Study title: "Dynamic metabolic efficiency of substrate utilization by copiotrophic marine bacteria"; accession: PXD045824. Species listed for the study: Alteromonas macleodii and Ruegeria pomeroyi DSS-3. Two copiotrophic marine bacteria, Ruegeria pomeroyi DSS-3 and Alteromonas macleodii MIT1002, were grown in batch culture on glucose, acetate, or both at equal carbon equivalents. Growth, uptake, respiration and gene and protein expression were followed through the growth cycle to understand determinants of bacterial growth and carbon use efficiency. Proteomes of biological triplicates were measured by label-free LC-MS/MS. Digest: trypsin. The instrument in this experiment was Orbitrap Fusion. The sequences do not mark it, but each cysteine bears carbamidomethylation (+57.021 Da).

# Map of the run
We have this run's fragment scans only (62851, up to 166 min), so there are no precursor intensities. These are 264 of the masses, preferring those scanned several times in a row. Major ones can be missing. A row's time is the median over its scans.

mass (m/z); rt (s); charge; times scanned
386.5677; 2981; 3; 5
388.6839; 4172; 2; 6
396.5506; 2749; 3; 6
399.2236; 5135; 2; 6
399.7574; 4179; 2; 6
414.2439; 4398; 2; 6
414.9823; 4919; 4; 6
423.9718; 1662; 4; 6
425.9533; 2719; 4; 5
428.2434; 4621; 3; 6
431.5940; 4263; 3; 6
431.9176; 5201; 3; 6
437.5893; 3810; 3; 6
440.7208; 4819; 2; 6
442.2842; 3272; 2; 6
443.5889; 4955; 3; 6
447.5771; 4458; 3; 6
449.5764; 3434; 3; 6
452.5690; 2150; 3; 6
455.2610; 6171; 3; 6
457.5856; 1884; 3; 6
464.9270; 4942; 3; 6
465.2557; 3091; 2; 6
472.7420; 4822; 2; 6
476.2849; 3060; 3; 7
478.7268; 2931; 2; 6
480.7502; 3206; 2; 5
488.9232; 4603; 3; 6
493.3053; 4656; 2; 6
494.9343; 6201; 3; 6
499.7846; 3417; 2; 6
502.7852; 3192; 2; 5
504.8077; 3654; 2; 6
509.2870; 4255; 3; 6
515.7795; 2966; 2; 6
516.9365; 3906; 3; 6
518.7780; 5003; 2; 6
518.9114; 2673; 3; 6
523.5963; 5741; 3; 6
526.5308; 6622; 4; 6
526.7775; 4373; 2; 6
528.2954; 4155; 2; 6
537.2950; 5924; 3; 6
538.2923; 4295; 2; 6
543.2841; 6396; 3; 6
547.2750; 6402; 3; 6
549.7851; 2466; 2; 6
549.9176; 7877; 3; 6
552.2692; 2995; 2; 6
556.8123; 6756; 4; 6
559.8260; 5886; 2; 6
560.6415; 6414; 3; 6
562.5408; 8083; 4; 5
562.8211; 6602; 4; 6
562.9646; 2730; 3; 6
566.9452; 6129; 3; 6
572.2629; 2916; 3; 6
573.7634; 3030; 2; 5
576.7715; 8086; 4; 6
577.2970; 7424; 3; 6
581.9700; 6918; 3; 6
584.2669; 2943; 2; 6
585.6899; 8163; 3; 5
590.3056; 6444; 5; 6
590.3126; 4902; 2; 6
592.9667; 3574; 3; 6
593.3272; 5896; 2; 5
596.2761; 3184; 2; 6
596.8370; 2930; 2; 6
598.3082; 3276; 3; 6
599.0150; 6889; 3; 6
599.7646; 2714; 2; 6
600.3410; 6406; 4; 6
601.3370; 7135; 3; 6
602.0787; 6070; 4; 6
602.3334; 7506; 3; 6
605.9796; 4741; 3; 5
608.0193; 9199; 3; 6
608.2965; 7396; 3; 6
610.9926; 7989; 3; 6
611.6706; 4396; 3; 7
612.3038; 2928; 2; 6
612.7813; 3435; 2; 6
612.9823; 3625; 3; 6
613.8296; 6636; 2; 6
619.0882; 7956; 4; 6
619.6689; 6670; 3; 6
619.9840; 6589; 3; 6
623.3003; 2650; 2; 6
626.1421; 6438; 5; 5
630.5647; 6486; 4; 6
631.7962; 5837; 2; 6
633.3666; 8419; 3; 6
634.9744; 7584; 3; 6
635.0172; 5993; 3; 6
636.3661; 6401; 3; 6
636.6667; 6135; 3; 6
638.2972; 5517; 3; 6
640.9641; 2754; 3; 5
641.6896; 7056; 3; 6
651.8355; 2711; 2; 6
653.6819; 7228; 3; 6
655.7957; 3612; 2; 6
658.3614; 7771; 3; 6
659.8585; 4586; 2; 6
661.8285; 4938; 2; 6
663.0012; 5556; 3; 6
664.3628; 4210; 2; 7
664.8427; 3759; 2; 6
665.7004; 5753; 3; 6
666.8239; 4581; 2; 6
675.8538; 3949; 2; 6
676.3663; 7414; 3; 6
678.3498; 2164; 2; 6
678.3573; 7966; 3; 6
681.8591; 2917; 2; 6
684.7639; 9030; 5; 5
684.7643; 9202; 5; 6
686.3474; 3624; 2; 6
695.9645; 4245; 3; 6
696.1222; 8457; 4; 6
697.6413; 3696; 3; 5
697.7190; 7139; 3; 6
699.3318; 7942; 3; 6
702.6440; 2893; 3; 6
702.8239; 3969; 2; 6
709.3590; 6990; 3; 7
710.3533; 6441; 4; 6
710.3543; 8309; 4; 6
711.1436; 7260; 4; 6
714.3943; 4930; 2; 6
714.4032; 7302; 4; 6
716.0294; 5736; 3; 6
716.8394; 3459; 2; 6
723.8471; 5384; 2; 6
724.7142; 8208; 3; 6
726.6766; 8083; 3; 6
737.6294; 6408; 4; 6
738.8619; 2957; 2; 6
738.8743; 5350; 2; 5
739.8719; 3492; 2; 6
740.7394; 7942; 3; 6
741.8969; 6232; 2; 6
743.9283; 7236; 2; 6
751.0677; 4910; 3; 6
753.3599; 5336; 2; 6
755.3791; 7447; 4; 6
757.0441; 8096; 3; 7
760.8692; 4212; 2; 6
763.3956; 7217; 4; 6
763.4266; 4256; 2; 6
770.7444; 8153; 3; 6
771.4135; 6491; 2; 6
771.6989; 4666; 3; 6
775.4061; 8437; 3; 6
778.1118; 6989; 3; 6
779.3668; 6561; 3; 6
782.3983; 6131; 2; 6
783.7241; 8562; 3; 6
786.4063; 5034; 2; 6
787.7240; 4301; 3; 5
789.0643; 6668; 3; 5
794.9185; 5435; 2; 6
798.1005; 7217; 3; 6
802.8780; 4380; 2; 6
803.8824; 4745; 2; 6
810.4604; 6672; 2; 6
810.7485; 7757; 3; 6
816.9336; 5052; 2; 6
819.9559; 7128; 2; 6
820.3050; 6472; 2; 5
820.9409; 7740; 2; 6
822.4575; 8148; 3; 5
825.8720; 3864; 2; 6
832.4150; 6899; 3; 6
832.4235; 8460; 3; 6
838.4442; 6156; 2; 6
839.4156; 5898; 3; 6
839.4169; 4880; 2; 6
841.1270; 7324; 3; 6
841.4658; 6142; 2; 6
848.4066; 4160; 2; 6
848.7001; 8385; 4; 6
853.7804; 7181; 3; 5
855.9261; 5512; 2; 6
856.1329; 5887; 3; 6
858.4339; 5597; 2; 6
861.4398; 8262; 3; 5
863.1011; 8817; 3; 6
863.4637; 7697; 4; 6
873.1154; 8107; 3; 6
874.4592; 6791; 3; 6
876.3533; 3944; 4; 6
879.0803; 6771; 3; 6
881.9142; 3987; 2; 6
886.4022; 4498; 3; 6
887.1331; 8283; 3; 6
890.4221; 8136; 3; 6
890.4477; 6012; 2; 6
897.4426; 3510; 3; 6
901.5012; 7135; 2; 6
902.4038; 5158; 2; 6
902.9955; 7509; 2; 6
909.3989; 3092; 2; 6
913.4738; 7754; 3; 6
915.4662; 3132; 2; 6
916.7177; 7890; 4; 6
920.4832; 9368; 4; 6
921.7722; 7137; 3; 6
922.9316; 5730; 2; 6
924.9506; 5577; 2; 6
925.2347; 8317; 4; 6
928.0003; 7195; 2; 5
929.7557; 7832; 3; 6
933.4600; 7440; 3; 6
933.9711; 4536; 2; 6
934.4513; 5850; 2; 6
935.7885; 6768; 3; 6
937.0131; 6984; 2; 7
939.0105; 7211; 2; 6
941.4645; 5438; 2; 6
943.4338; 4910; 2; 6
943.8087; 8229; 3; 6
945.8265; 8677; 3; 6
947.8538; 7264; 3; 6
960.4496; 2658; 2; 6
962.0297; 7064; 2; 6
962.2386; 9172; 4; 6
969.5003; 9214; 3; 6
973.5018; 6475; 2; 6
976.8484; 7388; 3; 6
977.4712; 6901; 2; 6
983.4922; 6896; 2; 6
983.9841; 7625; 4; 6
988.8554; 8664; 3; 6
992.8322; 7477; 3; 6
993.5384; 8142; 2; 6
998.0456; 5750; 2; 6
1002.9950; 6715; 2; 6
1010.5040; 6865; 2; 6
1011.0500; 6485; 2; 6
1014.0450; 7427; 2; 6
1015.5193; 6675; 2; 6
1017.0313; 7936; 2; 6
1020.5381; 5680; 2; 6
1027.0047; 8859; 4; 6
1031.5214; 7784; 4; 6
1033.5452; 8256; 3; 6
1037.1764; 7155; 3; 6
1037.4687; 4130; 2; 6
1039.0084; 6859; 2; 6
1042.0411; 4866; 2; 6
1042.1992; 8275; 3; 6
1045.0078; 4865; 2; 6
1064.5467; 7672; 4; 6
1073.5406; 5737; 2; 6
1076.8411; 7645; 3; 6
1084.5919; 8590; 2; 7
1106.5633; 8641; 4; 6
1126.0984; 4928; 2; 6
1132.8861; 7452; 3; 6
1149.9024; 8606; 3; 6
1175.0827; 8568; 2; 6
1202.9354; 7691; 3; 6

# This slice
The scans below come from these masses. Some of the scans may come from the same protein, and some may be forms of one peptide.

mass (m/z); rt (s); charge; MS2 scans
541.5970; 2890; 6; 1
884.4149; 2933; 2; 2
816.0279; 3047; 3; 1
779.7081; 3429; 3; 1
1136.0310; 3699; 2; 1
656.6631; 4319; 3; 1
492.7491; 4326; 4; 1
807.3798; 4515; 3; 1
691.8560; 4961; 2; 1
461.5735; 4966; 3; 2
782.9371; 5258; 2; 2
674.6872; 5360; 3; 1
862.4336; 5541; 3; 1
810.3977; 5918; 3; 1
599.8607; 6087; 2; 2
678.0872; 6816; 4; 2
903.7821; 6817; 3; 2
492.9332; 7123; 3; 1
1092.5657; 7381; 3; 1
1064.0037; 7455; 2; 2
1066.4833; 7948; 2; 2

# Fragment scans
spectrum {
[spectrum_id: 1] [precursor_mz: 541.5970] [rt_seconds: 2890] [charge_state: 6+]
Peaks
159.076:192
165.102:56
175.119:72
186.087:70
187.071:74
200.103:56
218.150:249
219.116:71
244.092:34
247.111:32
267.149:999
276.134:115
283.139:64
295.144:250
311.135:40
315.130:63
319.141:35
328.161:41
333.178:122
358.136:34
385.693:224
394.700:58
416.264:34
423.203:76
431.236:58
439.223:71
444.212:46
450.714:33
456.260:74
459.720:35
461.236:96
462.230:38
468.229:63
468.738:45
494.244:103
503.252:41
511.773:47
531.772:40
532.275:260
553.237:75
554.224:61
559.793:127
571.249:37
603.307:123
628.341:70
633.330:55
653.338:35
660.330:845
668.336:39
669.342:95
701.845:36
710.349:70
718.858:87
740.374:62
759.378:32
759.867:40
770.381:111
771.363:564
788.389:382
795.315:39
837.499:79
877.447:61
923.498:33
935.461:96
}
Peptide: none found
A peptide near this m/z would explain some peaks: FFQGAAQDAK/2 at m/z 541.77, with 218.150 [y2], 295.144 [b2], 333.178 [y3], 423.203 [b3], 461.236 [y4], 532.275 [y5], 603.307 [y6], 660.330 [y7], 788.389 [y8], 935.461 [y9]

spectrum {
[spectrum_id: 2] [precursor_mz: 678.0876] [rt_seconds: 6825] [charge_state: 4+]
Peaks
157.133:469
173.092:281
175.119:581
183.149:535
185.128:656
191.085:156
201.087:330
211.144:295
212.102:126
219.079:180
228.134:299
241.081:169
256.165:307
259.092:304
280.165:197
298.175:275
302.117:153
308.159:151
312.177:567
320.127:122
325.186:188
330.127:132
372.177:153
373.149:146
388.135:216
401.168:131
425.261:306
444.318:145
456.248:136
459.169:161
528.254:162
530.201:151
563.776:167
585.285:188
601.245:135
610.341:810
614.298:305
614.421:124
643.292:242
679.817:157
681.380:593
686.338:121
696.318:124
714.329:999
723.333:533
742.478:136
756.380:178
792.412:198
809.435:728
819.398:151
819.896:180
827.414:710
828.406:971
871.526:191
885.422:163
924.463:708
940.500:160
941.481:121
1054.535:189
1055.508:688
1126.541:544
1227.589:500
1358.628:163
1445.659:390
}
Peptide: LAAAEEEIINPLSMTAMDQAGQIHR
Estimated probability: 99%
Ions assigned: 175.119 [y1], 312.177 [y2], 425.261 [y3], 610.341 [y5], 681.380 [y6], 809.435 [y7], 924.463 [y8], 1055.508 [y9], 528.254 [y9++], 1126.541 [y10], 563.776 [y10++], 1227.589 [y11], 614.298 [y11++], 1358.628 [y12], 679.817 [y12++], 1445.659 [y13], 723.333 [y13++], 828.406 [y15++], 885.422 [y16++], 185.128 [b2], 256.165 [b3], 456.248 [b5], 585.285 [b6], 714.329 [b7], 827.414 [b8], 940.500 [b9], 1054.535 [b10], 792.412 [y7-NH3], 819.398 [y15-H2O++], 819.896 [y15-NH3++], 696.318 [b7-H2O], 157.133 [a2], 686.338 [a7], 173.092 [internal-TA], 183.149 [internal-PL-CO], 191.085 [internal-SM-CO], 211.144 [internal-PL], 212.102 [internal-NP], 219.079 [internal-SM], 228.134 [internal-IN], 241.081 [internal-EE-H2O], 259.092 [internal-EE], 280.165 [internal-PLS-H2O], 298.175 [internal-PLS], 302.117 [internal-SMT-H2O], 320.127 [internal-SMT], 325.186 [internal-INP], 330.127 [internal-AEE], 372.177 [internal-EEI], 388.135 [internal-EEE], 401.168 [internal-AAEE], 459.169 [internal-AEEE]
Further peaks fit a co-eluting peptide: EAFAGKEELSVEQAVALIK/3 at m/z 678.04, with 201.087 [b2], 444.318 [y4], 614.421 [y6], 742.478 [y7], 871.526 [y8]

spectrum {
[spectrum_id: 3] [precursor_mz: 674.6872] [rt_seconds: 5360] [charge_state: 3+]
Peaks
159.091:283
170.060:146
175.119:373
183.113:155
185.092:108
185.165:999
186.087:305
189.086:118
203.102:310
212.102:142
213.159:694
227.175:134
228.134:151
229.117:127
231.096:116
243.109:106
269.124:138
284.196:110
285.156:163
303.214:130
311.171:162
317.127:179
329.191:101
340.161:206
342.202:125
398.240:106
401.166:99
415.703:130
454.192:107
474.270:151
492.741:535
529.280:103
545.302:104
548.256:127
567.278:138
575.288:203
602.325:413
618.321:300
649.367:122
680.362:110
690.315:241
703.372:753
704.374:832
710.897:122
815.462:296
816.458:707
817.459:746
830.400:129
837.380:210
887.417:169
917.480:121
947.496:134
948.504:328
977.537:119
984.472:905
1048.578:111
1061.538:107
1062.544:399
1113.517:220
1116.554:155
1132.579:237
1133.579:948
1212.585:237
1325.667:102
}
Peptide: LNGADLLIVEPGPDGEEKR
Estimated probability: 99%
Ions assigned: 175.119 [y1], 303.214 [y2], 618.321 [y5], 830.400 [y7], 415.703 [y7++], 887.417 [y8], 984.472 [y9], 492.741 [y9++], 1113.517 [y10], 1212.585 [y11], 1325.667 [y12], 228.134 [b2], 285.156 [b3], 548.256 [y10-H2O++], 454.192 [b5-NH3], 567.278 [b6-NH3], 680.362 [b7-NH3], 243.109 [internal-NGA], 342.202 [internal-DLL]

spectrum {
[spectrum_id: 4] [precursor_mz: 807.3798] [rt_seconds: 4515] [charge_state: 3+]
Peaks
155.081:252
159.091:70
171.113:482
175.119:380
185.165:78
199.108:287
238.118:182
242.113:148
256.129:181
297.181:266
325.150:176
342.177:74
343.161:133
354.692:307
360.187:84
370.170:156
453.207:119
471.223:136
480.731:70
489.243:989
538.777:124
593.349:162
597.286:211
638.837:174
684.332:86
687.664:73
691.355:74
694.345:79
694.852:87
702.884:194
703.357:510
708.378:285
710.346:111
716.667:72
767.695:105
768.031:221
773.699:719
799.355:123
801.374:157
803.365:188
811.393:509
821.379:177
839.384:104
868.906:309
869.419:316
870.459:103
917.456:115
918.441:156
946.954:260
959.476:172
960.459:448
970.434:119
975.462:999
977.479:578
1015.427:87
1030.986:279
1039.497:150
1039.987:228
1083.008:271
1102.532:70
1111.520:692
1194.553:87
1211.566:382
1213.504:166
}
Peptide: TPGSQGGVDTDESLVPGDDVYRR
Estimated probability: 98%
Ions assigned: 175.119 [y1], 593.349 [y4], 297.181 [y4++], 708.378 [y5], 354.692 [y5++], 977.479 [y8], 489.243 [y8++], 538.777 [y9++], 638.837 [y11++], 703.357 [y12++], 811.393 [y14++], 868.906 [y15++], 918.441 [y16++], 946.954 [y17++], 975.462 [y18++], 1039.497 [y19++], 1083.008 [y20++], 1111.520 [y21++], 773.699 [y22+++], 199.108 [b2], 256.129 [b3], 343.161 [b4], 471.223 [b5], 684.332 [b8], 799.355 [b9], 1015.427 [b11], 691.355 [y5-NH3], 959.476 [y8-H2O], 960.459 [y8-NH3], 480.731 [y8-NH3++], 694.345 [y12-H2O++], 1030.986 [y19-NH3++], 238.118 [b3-H2O], 325.150 [b4-H2O], 453.207 [b5-H2O], 1213.504 [b13-H2O], 171.113 [a2], 801.374 [precursor-H2O+++], 155.081 [internal-PG], 242.113 [internal-PGS], 342.177 [internal-QGGV], 370.170 [internal-PGSQ], 694.852 [y12-H2O++ isotope]

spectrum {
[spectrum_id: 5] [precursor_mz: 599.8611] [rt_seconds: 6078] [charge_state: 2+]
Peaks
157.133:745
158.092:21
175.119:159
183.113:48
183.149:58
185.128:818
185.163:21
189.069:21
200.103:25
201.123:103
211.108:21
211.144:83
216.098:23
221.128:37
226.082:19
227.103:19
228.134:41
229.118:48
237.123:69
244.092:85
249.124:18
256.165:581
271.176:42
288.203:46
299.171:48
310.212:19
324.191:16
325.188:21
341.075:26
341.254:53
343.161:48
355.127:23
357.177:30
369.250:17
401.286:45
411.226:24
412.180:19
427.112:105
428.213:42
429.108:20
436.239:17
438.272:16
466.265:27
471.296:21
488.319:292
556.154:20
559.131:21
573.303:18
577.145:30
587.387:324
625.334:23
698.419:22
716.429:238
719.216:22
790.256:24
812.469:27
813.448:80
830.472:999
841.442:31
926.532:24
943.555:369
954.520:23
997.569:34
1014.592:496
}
Peptide: ALAINEVSLLR
Estimated probability: 99%
Ions assigned: 175.119 [y1], 288.203 [y2], 401.286 [y3], 488.319 [y4], 587.387 [y5], 716.429 [y6], 830.472 [y7], 943.555 [y8], 1014.592 [y9], 185.128 [b2], 256.165 [b3], 369.250 [b4], 158.092 [y1-NH3], 271.176 [y2-NH3], 471.296 [y4-NH3], 698.419 [y6-H2O], 813.448 [y7-NH3], 926.532 [y8-NH3], 997.569 [y9-NH3], 466.265 [b5-NH3], 157.133 [a2], 341.254 [a4], 183.113 [internal-SL-H2O], 201.123 [internal-SL], 211.108 [internal-EV-H2O], 216.098 [internal-NE-CO], 226.082 [internal-NE-H2O], 228.134 [internal-IN], 229.118 [internal-EV], 244.092 [internal-NE], 299.171 [internal-AIN], 343.161 [internal-NEV], 357.177 [internal-INE], 428.213 [internal-AINE]

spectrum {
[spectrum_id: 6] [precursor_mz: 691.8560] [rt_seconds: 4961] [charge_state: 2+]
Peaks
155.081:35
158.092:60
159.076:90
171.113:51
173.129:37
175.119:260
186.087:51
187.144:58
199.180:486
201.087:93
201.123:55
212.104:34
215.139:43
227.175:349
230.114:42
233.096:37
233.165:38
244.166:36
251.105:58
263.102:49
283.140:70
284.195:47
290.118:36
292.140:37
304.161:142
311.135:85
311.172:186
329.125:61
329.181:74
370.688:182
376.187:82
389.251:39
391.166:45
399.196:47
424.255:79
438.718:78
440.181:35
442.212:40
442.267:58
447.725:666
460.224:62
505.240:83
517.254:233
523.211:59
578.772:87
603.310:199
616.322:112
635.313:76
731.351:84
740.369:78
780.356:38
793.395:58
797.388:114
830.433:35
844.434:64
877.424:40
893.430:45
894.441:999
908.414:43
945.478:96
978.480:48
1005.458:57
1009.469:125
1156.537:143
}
Peptide: ILFDPGHGLEER
Estimated probability: 99%
Ions assigned: 175.119 [y1], 304.161 [y2], 603.310 [y5], 740.369 [y6], 370.688 [y6++], 797.388 [y7], 399.196 [y7++], 894.441 [y8], 447.725 [y8++], 1009.469 [y9], 505.240 [y9++], 1156.537 [y10], 578.772 [y10++], 635.313 [y11++], 227.175 [b2], 158.092 [y1-NH3], 780.356 [y7-NH3], 877.424 [y8-NH3], 438.718 [y8-H2O++], 199.180 [a2], 155.081 [internal-PG], 171.113 [internal-GL], 263.102 [internal-FD], 292.140 [internal-PGH], 376.187 [internal-LFD]

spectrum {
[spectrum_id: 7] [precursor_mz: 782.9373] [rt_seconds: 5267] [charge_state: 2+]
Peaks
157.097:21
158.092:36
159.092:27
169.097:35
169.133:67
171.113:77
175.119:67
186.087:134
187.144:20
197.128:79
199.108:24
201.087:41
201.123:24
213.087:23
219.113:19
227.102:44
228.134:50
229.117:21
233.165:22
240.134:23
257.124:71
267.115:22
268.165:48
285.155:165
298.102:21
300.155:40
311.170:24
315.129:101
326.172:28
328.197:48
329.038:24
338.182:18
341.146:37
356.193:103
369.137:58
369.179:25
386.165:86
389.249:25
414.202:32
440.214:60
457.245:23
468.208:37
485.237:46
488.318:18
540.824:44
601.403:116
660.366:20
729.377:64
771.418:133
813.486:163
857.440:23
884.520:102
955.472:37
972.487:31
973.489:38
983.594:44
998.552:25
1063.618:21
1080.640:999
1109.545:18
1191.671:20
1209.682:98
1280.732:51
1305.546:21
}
Peptide: VANAEPVAPDLVLTR
Estimated probability: 99%
Ions assigned: 175.119 [y1], 389.249 [y3], 488.318 [y4], 601.403 [y5], 813.486 [y7], 884.520 [y8], 983.594 [y9], 1080.640 [y10], 540.824 [y10++], 1209.682 [y11], 1280.732 [y12], 171.113 [b2], 285.155 [b3], 356.193 [b4], 485.237 [b5], 158.092 [y1-NH3], 1063.618 [y10-NH3], 1191.671 [y11-H2O], 338.182 [b4-H2O], 468.208 [b5-NH3], 328.197 [a4], 169.097 [internal-AP], 169.133 [internal-PV-CO], 186.087 [internal-AN], 197.128 [internal-PV], 199.108 [internal-EP-CO], 201.087 [internal-AE], 201.123 [internal-DL-CO], 213.087 [internal-PD], 227.102 [internal-EP], 229.117 [internal-DL], 257.124 [internal-ANA], 268.165 [internal-PVA], 315.129 [internal-NAE], 326.172 [internal-EPV], 386.165 [internal-ANAE]

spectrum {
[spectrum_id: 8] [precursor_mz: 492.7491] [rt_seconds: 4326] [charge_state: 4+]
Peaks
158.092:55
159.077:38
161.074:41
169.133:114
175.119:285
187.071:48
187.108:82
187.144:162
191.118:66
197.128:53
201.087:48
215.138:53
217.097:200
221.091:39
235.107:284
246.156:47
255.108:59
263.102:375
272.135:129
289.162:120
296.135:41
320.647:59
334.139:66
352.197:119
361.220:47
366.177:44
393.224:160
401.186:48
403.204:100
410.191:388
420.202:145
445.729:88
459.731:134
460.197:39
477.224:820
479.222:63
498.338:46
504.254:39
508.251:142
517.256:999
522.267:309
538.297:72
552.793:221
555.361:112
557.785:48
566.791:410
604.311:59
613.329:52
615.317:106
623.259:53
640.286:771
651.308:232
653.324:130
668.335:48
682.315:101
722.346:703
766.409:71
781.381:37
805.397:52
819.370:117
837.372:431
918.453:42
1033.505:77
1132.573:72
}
Peptide: TLHSTQHLDVPVYGMNR
Estimated probability: 99%
Ions assigned: 175.119 [y1], 289.162 [y2], 420.202 [y3], 477.224 [y4], 640.286 [y5], 320.647 [y5++], 215.138 [b2], 352.197 [b3], 668.335 [b6], 805.397 [b7], 403.204 [b7++], 1033.505 [b9], 517.256 [b9++], 1132.573 [b10], 566.791 [b10++], 615.317 [b11++], 158.092 [y1-NH3], 272.135 [y2-NH3], 460.197 [y4-NH3], 623.259 [y5-NH3], 410.191 [y7-NH3++], 918.453 [y8-NH3], 459.731 [y8-NH3++], 197.128 [b2-H2O], 522.267 [b5-H2O], 651.308 [b6-NH3], 508.251 [b9-H2O++], 557.785 [b10-H2O++], 187.144 [a2], 221.091 [internal-YG], 366.177 [internal-HLD]

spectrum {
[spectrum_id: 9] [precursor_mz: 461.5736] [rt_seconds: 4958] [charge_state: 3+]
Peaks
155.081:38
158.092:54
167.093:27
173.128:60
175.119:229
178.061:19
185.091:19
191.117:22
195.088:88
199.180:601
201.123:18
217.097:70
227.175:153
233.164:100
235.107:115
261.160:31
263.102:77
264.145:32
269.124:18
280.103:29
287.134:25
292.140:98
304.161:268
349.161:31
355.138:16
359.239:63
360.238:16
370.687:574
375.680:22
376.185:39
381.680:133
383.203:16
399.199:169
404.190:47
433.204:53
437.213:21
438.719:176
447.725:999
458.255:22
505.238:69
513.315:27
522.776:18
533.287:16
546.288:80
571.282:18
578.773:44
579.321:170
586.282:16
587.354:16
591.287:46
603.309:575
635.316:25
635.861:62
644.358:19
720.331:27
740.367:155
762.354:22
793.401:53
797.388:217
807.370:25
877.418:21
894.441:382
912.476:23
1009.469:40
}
Same neutral mass as scan 6, in a different charge state and at about the same time. Shared peaks include that scan's y7, y7++, y8, y8++, y9, y9++, y10++ and y11++.
Peptide: ILFDPGHGLEER
Estimated probability: 99%
Ions assigned: 175.119 [y1], 304.161 [y2], 433.204 [y3], 546.288 [y4], 603.309 [y5], 740.367 [y6], 370.687 [y6++], 797.388 [y7], 399.199 [y7++], 894.441 [y8], 447.725 [y8++], 1009.469 [y9], 505.238 [y9++], 578.773 [y10++], 635.316 [y11++], 227.175 [b2], 158.092 [y1-NH3], 287.134 [y2-NH3], 586.282 [y5-NH3], 877.418 [y8-NH3], 438.719 [y8-H2O++], 199.180 [a2], 155.081 [internal-PG], 167.093 [internal-GH-CO], 195.088 [internal-GH], 233.164 [internal-LF-CO], 235.107 [internal-FD-CO], 261.160 [internal-LF], 263.102 [internal-FD], 292.140 [internal-PGH], 349.161 [internal-PGHG], 376.185 [internal-LFD], 437.213 [internal-HGLE], 591.287 [internal-PGHGLE]

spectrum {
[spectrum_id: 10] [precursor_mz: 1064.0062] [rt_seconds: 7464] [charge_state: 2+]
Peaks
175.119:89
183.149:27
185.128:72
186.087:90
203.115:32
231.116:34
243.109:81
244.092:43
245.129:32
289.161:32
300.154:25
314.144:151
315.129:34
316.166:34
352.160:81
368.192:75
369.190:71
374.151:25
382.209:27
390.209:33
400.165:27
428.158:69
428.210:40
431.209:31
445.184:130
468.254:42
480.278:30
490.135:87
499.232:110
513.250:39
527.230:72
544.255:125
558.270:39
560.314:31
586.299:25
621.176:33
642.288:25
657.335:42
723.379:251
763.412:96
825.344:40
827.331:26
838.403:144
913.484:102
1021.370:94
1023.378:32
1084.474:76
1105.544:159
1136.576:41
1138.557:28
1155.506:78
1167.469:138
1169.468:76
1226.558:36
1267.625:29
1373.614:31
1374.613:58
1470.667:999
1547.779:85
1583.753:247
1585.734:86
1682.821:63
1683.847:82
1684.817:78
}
Peptide: AGGQMVLPFAAMDDYGITGGR
Estimated probability: 99%
Ions assigned: 175.119 [y1], 289.161 [y3], 390.209 [y4], 560.314 [y6], 723.379 [y7], 838.403 [y8], 1084.474 [y10], 1155.506 [y11], 1373.614 [y13], 1470.667 [y14], 1583.753 [y15], 1682.821 [y16], 186.087 [b3], 314.144 [b4], 445.184 [b5], 544.255 [b6], 657.335 [b7], 428.158 [b5-NH3], 527.230 [b6-NH3], 231.116 [internal-MV], 243.109 [internal-GGQ], 245.129 [internal-PF], 316.166 [internal-PFA], 374.151 [internal-GGQM]

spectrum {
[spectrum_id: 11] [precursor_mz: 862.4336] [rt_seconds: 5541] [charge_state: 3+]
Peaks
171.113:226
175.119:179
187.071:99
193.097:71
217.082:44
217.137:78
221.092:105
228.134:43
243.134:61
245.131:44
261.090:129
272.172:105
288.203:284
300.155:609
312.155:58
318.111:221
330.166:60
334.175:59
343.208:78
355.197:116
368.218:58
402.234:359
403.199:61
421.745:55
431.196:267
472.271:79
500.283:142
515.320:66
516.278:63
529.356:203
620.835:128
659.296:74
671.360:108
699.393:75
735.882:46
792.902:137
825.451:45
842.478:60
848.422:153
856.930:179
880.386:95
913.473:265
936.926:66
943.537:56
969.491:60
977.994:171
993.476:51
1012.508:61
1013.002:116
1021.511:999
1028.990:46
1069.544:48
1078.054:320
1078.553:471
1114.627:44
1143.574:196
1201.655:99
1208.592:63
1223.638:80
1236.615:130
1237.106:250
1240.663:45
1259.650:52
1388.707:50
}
Peptide: LGEMISEIQNETPAETPTDVVRR
Estimated probability: 99%
Ions assigned: 175.119 [y1], 529.356 [y4], 842.478 [y7], 421.745 [y7++], 943.537 [y8], 472.271 [y8++], 1240.663 [y11], 620.835 [y11++], 671.360 [y12++], 735.882 [y13++], 792.902 [y14++], 856.930 [y15++], 913.473 [y16++], 977.994 [y17++], 1021.511 [y18++], 1078.054 [y19++], 1143.574 [y20++], 1236.615 [y22++], 171.113 [b2], 300.155 [b3], 431.196 [b4], 825.451 [y7-NH3], 1223.638 [y11-NH3], 848.422 [y15-NH3++], 1012.508 [y18-H2O++], 1013.002 [y18-NH3++], 1069.544 [y19-NH3++], 403.199 [a4], 187.071 [internal-GE], 217.082 [internal-SE], 217.137 [internal-MI-CO], 243.134 [internal-EI], 245.131 [internal-MI], 261.090 [internal-EM], 312.155 [internal-ISE-H2O], 318.111 [internal-GEM], 330.166 [internal-ISE], 1078.553 [y19++ isotope]

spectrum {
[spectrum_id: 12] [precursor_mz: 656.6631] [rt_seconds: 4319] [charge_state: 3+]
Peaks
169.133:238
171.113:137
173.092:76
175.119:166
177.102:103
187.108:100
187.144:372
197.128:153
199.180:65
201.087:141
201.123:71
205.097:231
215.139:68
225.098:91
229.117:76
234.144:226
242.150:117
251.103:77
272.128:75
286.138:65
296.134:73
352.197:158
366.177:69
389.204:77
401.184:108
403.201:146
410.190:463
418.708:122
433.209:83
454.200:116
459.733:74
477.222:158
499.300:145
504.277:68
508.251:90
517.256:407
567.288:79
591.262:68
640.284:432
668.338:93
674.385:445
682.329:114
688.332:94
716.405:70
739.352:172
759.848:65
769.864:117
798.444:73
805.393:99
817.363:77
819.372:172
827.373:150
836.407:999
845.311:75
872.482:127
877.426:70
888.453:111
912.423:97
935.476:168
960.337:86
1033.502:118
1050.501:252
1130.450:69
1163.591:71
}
Same neutral mass as scan 8, in a different charge state and at about the same time. The peaks in common include that scan's b6, b7, b7++, b9, b9++, y1, y4 and y5.
Peptide: TLHSTQHLDVPVYGMNR
Estimated probability: 99%
Ions assigned: 175.119 [y1], 477.222 [y4], 640.284 [y5], 739.352 [y6], 836.407 [y7], 418.708 [y7++], 935.476 [y8], 1050.501 [y9], 1163.591 [y10], 877.426 [y15++], 215.139 [b2], 352.197 [b3], 668.338 [b6], 805.393 [b7], 403.201 [b7++], 1033.502 [b9], 517.256 [b9++], 410.190 [y7-NH3++], 197.128 [b2-H2O], 508.251 [b9-H2O++], 187.144 [a2], 201.123 [internal-LD-CO], 225.098 [internal-HS], 229.117 [internal-LD], 366.177 [internal-HLD]

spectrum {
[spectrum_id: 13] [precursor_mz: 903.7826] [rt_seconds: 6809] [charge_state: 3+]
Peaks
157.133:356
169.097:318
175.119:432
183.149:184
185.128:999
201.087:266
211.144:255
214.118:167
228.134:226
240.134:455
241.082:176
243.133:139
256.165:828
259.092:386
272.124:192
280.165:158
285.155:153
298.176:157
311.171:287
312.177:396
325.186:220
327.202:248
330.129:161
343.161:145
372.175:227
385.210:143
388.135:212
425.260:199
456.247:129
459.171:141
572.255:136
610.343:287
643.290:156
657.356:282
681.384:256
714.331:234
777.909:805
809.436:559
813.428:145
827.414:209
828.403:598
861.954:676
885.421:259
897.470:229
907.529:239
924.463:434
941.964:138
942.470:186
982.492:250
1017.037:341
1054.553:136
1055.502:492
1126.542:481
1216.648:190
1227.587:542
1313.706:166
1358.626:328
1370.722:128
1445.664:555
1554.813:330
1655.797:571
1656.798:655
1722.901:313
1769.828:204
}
Same neutral mass as scan 2, at another charge and at about the same time. Shared peaks include scan 2's y8, y9, y10, y11, y12, y13, y15++ and y16++.
Peptide: LAAAEEEIINPLSMTAMDQAGQIHR
Estimated probability: 99%
Ions assigned: 175.119 [y1], 312.177 [y2], 425.260 [y3], 610.343 [y5], 681.384 [y6], 809.436 [y7], 924.463 [y8], 1055.502 [y9], 1126.542 [y10], 1227.587 [y11], 1358.626 [y12], 1445.664 [y13], 1655.797 [y15], 828.403 [y15++], 1769.828 [y16], 885.421 [y16++], 941.964 [y17++], 185.128 [b2], 256.165 [b3], 327.202 [b4], 456.247 [b5], 714.331 [b7], 827.414 [b8], 1054.553 [b10], 157.133 [a2], 183.149 [internal-PL-CO], 201.087 [internal-AE], 211.144 [internal-PL], 214.118 [internal-AAA], 228.134 [internal-IN], 241.082 [internal-EE-H2O], 243.133 [internal-EI], 259.092 [internal-EE], 272.124 [internal-AAE], 280.165 [internal-PLS-H2O], 298.176 [internal-PLS], 325.186 [internal-INP], 330.129 [internal-AEE], 343.161 [internal-AAAE], 372.175 [internal-EEI], 388.135 [internal-EEE], 459.171 [internal-AEEE], 942.470 [y17++ isotope], 1656.798 [y15 isotope]
Further peaks fit a co-eluting peptide: NAVNEALAQALAASEEPAAAPAPSGPPLTSGEKESLR/4 at m/z 904.46, with 285.155 [b3], 982.492 [b10], 1216.648 [y11], 1313.706 [y12], 1370.722 [y13], 1554.813 [y15], 1722.901 [y17]

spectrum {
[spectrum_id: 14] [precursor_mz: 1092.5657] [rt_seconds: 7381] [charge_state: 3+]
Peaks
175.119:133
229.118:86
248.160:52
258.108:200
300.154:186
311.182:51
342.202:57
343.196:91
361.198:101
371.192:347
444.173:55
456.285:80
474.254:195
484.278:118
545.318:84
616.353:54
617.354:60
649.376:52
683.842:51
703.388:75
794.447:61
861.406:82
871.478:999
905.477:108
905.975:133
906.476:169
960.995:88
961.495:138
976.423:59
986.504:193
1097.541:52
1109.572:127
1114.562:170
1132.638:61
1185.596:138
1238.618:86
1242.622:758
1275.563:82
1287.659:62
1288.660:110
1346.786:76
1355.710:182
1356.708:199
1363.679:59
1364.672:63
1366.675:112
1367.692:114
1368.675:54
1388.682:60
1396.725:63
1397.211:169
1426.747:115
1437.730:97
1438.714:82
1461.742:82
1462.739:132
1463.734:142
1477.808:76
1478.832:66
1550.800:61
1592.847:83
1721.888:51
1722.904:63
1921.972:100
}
Peptide: LDAALPGRPIQTLMDEQAIGAQDPASAALWR
Estimated probability: 99%
Ions assigned: 175.119 [y1], 361.198 [y2], 545.318 [y4], 616.353 [y5], 703.388 [y6], 871.478 [y8], 986.504 [y9], 1114.562 [y10], 1185.596 [y11], 1242.622 [y12], 1355.710 [y13], 1426.747 [y14], 1396.725 [y26++], 229.118 [b2], 300.154 [b3], 371.192 [b4], 484.278 [b5], 794.447 [b8], 1132.638 [b11], 617.354 [b12++], 1346.786 [b13], 1477.808 [b14], 1592.847 [b15], 1721.888 [b16], 960.995 [b18++], 343.196 [y6-H2O++], 1097.541 [y10-NH3], 456.285 [a5], 258.108 [internal-EQ], 311.182 [internal-PGR], 444.173 [internal-DEQA], 649.376 [internal-PGRPIQ], 961.495 [b18++ isotope], 1356.708 [y13 isotope], 1722.904 [b16 isotope]

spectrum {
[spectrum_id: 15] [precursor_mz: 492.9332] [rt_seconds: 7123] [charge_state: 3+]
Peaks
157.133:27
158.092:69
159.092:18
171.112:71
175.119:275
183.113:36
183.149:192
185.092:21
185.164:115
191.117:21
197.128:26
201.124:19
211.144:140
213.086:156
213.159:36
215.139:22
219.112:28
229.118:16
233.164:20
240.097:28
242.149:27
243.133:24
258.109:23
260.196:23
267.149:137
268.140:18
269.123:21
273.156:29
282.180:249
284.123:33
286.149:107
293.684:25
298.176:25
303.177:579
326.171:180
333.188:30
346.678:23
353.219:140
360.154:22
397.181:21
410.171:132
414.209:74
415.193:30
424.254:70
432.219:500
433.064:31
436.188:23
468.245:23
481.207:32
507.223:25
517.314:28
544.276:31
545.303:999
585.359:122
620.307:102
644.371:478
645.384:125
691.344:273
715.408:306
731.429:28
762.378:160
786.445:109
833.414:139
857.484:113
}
Peptide: FFDPLAAAVIEQR
Estimated probability: 99%
Ions assigned: 175.119 [y1], 303.177 [y2], 432.219 [y3], 545.303 [y4], 273.156 [y4++], 644.371 [y5], 715.408 [y6], 786.445 [y7], 857.484 [y8], 410.171 [b3], 507.223 [b4], 620.307 [b5], 691.344 [b6], 762.378 [b7], 833.414 [b8], 158.092 [y1-NH3], 286.149 [y2-NH3], 414.209 [y3-H2O], 415.193 [y3-NH3], 267.149 [a2], 171.112 [internal-AV], 183.149 [internal-PL-CO], 185.092 [internal-DP-CO], 185.164 [internal-VI-CO], 211.144 [internal-PL], 213.086 [internal-DP], 213.159 [internal-VI], 215.139 [internal-IE-CO], 240.097 [internal-EQ-H2O], 242.149 [internal-AAV], 243.133 [internal-IE], 258.109 [internal-EQ], 282.180 [internal-PLA], 326.171 [internal-DPL], 353.219 [internal-PLAA], 360.154 [internal-FDP], 424.254 [internal-PLAAA]

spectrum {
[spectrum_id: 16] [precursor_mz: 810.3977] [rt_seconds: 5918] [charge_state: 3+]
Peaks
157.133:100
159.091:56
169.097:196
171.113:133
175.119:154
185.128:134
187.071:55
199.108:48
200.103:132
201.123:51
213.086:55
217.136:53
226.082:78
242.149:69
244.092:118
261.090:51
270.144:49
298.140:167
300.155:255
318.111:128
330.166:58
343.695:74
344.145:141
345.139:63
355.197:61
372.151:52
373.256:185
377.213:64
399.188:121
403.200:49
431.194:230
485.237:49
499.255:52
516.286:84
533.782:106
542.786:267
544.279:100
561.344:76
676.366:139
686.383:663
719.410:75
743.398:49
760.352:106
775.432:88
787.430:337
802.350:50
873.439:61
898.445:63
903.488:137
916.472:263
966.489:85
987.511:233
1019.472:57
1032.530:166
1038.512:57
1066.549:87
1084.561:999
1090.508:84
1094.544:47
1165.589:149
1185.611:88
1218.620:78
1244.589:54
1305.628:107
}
Relative to scan 11, this peptide measures about 156.11 Da lighter. Shared peaks include scan 11's b2, b3, b4 and y1. Moved by the same mass, divided by the ion's charge: scan 11's y4 to 373.256 (y3 here), y7 to 686.383 (y6 here), y7++ to 343.695 (y6++ here), y8 to 787.430 (y7 here), y11 to 1084.561 (y10 here).
Peptide: LGEMISEIQNETPAETPTDVVR
Estimated probability: 99%
Ions assigned: 175.119 [y1], 373.256 [y3], 686.383 [y6], 343.695 [y6++], 787.430 [y7], 916.472 [y8], 987.511 [y9], 1084.561 [y10], 542.786 [y10++], 1185.611 [y11], 171.113 [b2], 300.155 [b3], 431.194 [b4], 544.279 [b5], 760.352 [b7], 873.439 [b8], 1244.589 [b11], 1066.549 [y10-H2O], 533.782 [y10-H2O++], 403.200 [a4], 516.286 [a5], 169.097 [internal-PA], 187.071 [internal-GE], 199.108 [internal-TP], 201.123 [internal-IS], 226.082 [internal-NE-H2O], 242.149 [internal-IQ], 244.092 [internal-NE], 261.090 [internal-EM], 270.144 [internal-TPA], 298.140 [internal-PAE], 318.111 [internal-GEM], 330.166 [internal-ISE], 345.139 [internal-NET], 372.151 [internal-QNE], 399.188 [internal-ETPA], 485.237 [internal-EIQN]

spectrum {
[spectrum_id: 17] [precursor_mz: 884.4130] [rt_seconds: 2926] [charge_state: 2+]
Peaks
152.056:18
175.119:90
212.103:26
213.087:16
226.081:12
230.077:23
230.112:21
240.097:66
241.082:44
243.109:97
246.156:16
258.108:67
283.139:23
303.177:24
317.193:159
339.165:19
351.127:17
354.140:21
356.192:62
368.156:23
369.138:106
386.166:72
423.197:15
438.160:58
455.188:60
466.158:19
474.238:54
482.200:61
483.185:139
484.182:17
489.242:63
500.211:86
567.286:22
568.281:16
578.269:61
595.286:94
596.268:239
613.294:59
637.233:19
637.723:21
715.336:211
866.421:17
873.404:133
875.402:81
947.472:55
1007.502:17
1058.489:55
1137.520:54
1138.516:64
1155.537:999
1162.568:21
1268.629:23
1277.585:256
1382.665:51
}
Peptide: QEQNLPGQGTPEGDAAR
Estimated probability: 99%
Ions assigned: 175.119 [y1], 246.156 [y2], 317.193 [y3], 489.242 [y5], 715.336 [y7], 873.404 [y9], 1058.489 [y11], 1155.537 [y12], 578.269 [y12++], 1268.629 [y13], 1382.665 [y14], 258.108 [b2], 386.166 [b3], 500.211 [b4], 613.294 [b5], 1137.520 [y12-H2O], 1138.516 [y12-NH3], 240.097 [b2-H2O], 241.082 [b2-NH3], 368.156 [b3-H2O], 369.138 [b3-NH3], 482.200 [b4-H2O], 483.185 [b4-NH3], 595.286 [b5-H2O], 596.268 [b5-NH3], 230.112 [a2], 243.109 [internal-QN], 283.139 [internal-PGQ], 356.192 [internal-QNL]

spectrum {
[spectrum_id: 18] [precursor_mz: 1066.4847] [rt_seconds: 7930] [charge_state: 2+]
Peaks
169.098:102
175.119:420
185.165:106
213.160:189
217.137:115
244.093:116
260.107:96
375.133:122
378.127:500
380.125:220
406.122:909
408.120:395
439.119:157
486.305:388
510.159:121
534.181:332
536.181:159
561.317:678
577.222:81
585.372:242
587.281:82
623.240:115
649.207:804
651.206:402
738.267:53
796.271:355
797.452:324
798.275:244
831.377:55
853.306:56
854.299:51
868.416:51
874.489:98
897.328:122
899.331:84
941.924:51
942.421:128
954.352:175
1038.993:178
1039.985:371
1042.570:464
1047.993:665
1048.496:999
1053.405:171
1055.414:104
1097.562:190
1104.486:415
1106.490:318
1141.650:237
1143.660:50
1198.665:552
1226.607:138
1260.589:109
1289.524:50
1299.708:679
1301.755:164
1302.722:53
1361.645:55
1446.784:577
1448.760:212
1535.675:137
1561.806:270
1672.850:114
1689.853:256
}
Peptide: none found

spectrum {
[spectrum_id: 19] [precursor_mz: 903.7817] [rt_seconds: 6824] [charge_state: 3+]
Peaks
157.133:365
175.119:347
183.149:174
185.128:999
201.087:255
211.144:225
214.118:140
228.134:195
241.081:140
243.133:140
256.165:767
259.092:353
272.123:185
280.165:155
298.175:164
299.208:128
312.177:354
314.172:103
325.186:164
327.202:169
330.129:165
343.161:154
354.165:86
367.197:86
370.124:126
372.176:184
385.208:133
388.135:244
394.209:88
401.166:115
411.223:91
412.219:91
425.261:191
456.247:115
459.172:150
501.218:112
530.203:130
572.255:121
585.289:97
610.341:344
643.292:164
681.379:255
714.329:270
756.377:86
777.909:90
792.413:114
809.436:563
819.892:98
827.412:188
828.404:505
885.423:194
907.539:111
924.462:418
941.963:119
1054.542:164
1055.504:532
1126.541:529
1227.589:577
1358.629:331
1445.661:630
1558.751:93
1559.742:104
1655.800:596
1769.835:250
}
The same neutral mass as scan 2, in a different charge state and at about the same time. The peaks in common include scan 2's y8, y9, y10, y11, y12, y13, y15++ and y16++.
Peptide: LAAAEEEIINPLSMTAMDQAGQIHR
Estimated probability: 99%
Ions assigned: 175.119 [y1], 312.177 [y2], 425.261 [y3], 610.341 [y5], 681.379 [y6], 809.436 [y7], 924.462 [y8], 1055.504 [y9], 1126.541 [y10], 1227.589 [y11], 1358.629 [y12], 1445.661 [y13], 1558.751 [y14], 1655.800 [y15], 828.404 [y15++], 1769.835 [y16], 885.423 [y16++], 941.963 [y17++], 185.128 [b2], 256.165 [b3], 327.202 [b4], 456.247 [b5], 585.289 [b6], 714.329 [b7], 827.412 [b8], 1054.542 [b10], 792.413 [y7-NH3], 819.892 [y15-NH3++], 157.133 [a2], 299.208 [a4], 183.149 [internal-PL-CO], 201.087 [internal-AE], 211.144 [internal-PL], 214.118 [internal-AAA], 228.134 [internal-IN], 241.081 [internal-EE-H2O], 243.133 [internal-EI], 259.092 [internal-EE], 272.123 [internal-AAE], 280.165 [internal-PLS-H2O], 298.175 [internal-PLS], 325.186 [internal-INP], 330.129 [internal-AEE], 343.161 [internal-AAAE], 354.165 [internal-EEI-H2O], 370.124 [internal-EEE-H2O], 372.176 [internal-EEI], 388.135 [internal-EEE], 401.166 [internal-AAEE], 412.219 [internal-NPLS], 459.172 [internal-AEEE], 501.218 [internal-EEEI], 1559.742 [y14 isotope]

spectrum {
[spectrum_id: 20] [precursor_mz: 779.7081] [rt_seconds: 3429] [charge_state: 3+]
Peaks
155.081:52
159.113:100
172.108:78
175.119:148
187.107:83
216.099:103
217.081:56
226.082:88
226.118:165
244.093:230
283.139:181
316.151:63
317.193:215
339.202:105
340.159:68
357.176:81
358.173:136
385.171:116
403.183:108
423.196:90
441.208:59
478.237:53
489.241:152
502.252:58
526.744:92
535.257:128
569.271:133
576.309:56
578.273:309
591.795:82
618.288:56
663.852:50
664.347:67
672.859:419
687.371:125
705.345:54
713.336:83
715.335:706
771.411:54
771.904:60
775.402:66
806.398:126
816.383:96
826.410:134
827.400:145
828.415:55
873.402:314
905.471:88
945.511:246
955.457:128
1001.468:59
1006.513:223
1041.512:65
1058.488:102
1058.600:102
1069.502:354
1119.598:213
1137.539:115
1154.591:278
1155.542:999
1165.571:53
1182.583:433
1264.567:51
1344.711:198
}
Relative to scan 17, the neutral mass is about 569.29 Da heavier. Recurring here: that scan's y1, y3, y5, y7, y9, y11, y12 and y12++. Shifted by that mass: scan 17's b2 to 827.400 (b7 here), b3 to 955.457 (b8 here), b4 to 1069.502 (b9 here), b5 to 1182.583 (b10 here).
Peptide: NELGRQEQNLPGQGTPEGDAAR
Estimated probability: 99%
Ions assigned: 175.119 [y1], 317.193 [y3], 489.241 [y5], 618.288 [y6], 715.335 [y7], 358.173 [y7++], 816.383 [y8], 873.402 [y9], 1001.468 [y10], 1058.488 [y11], 1155.542 [y12], 578.273 [y12++], 244.093 [b2], 357.176 [b3], 827.400 [b7], 955.457 [b8], 478.237 [b8++], 1069.502 [b9], 535.257 [b9++], 1182.583 [b10], 591.795 [b10++], 1137.539 [y12-H2O], 569.271 [y12-H2O++], 226.082 [b2-H2O], 526.744 [b9-NH3++], 1165.571 [b10-NH3], 216.099 [a2], 1041.512 [a9], 1154.591 [a10], 155.081 [internal-PG], 283.139 [internal-PGQ], 340.159 [internal-PGQG], 385.171 [internal-GTPE], 441.208 [internal-PGQGT]
Further peaks fit a co-eluting peptide: SVSEVIGLKQNSNGK/2 at m/z 780.42, with 187.107 [b2], 403.183 [b4], 502.252 [b5], 775.402 [y7], 945.511 [y9], 1058.600 [y10]

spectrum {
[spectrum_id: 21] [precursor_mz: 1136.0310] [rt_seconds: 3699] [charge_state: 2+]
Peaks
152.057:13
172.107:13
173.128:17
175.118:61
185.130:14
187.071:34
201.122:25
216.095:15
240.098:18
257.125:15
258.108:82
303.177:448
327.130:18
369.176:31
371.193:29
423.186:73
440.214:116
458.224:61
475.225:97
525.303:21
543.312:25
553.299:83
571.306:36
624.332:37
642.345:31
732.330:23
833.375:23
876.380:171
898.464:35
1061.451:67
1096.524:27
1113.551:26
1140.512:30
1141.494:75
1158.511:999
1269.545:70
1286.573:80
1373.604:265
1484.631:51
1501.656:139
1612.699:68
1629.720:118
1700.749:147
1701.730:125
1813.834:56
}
Peptide: SLGEALAQQSQPGQGSQEGDQR
Estimated probability: 99%
Ions assigned: 175.118 [y1], 303.177 [y2], 475.225 [y4], 732.330 [y6], 876.380 [y8], 1061.451 [y10], 1158.511 [y11], 1286.573 [y12], 1373.604 [y13], 1501.656 [y14], 1629.720 [y15], 1700.749 [y16], 1813.834 [y17], 201.122 [b2], 458.224 [b5], 571.306 [b6], 642.345 [b7], 898.464 [b9], 1113.551 [b11], 1140.512 [y11-H2O], 1141.494 [y11-NH3], 1269.545 [y12-NH3], 1484.631 [y14-NH3], 1612.699 [y15-NH3], 369.176 [b4-H2O], 440.214 [b5-H2O], 553.299 [b6-H2O], 624.332 [b7-H2O], 1096.524 [b11-NH3], 173.128 [a2], 543.312 [a6], 185.130 [internal-AL], 187.071 [internal-GE], 240.098 [internal-QE-H2O], 257.125 [internal-QQ], 258.108 [internal-QE], 371.193 [internal-LGEA]

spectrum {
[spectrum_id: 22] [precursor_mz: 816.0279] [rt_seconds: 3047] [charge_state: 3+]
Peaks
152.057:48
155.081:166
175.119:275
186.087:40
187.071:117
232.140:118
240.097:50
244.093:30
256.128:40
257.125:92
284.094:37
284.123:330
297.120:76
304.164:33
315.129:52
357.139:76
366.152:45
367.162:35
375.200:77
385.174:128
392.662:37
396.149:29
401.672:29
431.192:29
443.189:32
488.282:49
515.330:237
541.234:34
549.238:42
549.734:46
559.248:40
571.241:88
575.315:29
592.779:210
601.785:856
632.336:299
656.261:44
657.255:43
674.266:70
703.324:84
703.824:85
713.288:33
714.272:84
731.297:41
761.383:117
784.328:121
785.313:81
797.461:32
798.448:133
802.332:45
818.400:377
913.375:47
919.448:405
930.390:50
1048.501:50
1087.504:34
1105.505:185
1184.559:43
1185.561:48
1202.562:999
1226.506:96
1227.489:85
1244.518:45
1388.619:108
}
Peptide: QSGTGQDGAQQGEPGETGEGSLAER
Estimated probability: 99%
Ions assigned: 175.119 [y1], 304.164 [y2], 375.200 [y3], 488.282 [y4], 575.315 [y5], 632.336 [y6], 761.383 [y7], 818.400 [y8], 919.448 [y9], 1048.501 [y10], 1105.505 [y11], 1202.562 [y12], 601.785 [y12++], 1388.619 [y14], 431.192 [b5], 559.248 [b6], 674.266 [b7], 731.297 [b8], 802.332 [b9], 930.390 [b10], 1244.518 [b13], 1184.559 [y12-H2O], 592.779 [y12-H2O++], 357.139 [b4-NH3], 541.234 [b6-H2O], 656.261 [b7-H2O], 657.255 [b7-NH3], 713.288 [b8-H2O], 714.272 [b8-NH3], 784.328 [b9-H2O], 785.313 [b9-NH3], 913.375 [b10-NH3], 1226.506 [b13-H2O], 1227.489 [b13-NH3], 155.081 [internal-PG], 186.087 [internal-GQ], 187.071 [internal-GE], 244.093 [internal-QD], 257.125 [internal-QQ], 284.123 [internal-GEP], 297.120 [internal-QGE-H2O], 315.129 [internal-QGE], 385.174 [internal-PGET], 443.189 [internal-QQGE], 1185.561 [y12-H2O isotope]

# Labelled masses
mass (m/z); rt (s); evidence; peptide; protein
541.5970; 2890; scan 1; unknown; -
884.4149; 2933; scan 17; QEQNLPGQGTPEGDAAR; TIGR02302 family protein (Q5LXB7)
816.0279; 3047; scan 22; QSGTGQDGAQQGEPGETGEGSLAER; TIGR02302 family protein (Q5LXB7)
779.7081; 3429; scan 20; NELGRQEQNLPGQGTPEGDAAR; TIGR02302 family protein (Q5LXB7)
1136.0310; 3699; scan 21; SLGEALAQQSQPGQGSQEGDQR; TIGR02302 family protein (Q5LXB7)
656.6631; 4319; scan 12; TLHSTQHLDVPVYGMNR; nadK
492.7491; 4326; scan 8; TLHSTQHLDVPVYGMNR; nadK
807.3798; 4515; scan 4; TPGSQGGVDTDESLVPGDDVYRR; TIGR02302 family protein (Q5LXB7)
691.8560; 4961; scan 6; ILFDPGHGLEER; nadK
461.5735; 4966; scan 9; ILFDPGHGLEER; nadK
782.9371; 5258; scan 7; VANAEPVAPDLVLTR; TIGR02302 family protein (Q5LXB7)
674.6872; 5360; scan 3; LNGADLLIVEPGPDGEEKR; Ribbon-helix-helix protein CopG domain-containing protein (Q5LV21)
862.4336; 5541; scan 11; LGEMISEIQNETPAETPTDVVRR; Ribbon-helix-helix protein CopG domain-containing protein (Q5LV21)
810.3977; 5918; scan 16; LGEMISEIQNETPAETPTDVVR; Ribbon-helix-helix protein CopG domain-containing protein (Q5LV21)
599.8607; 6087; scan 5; ALAINEVSLLR; nadK
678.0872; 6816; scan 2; LAAAEEEIINPLSMTAMDQAGQIHR; nadK
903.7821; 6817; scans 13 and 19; LAAAEEEIINPLSMTAMDQAGQIHR; nadK
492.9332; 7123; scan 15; FFDPLAAAVIEQR; TIGR02302 family protein (Q5LXB7)
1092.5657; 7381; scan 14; LDAALPGRPIQTLMDEQAIGAQDPASAALWR; TIGR02302 family protein (Q5LXB7)
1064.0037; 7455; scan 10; AGGQMVLPFAAMDDYGITGGR; TIGR02302 family protein (Q5LXB7)
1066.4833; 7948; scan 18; unknown; -

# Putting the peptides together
- Scans 2, 5, 6, 8, 9, 12, 13 and 19: 4 peptides of NAD kinase (nadK, Q5LPA9). These scans cover residues 49-65, 84-119 and 235-246 of its 253 residues.
- Scans 3, 11 and 16: 3 peptides of Ribbon-helix-helix protein CopG domain-containing protein (SPO0881, Q5LV21). These scans cover residues 18-40 and 53-71 of its 77 residues.
- Scans 4, 7, 10, 14, 15, 17, 20, 21 and 22: 9 peptides of TIGR02302 family protein (SPO0335, Q5LXB7). These scans cover residues 93-123, 133-147, 297-317, 404-416, 674-698, 704-725, 767-788 and 798-820 of its 852 residues.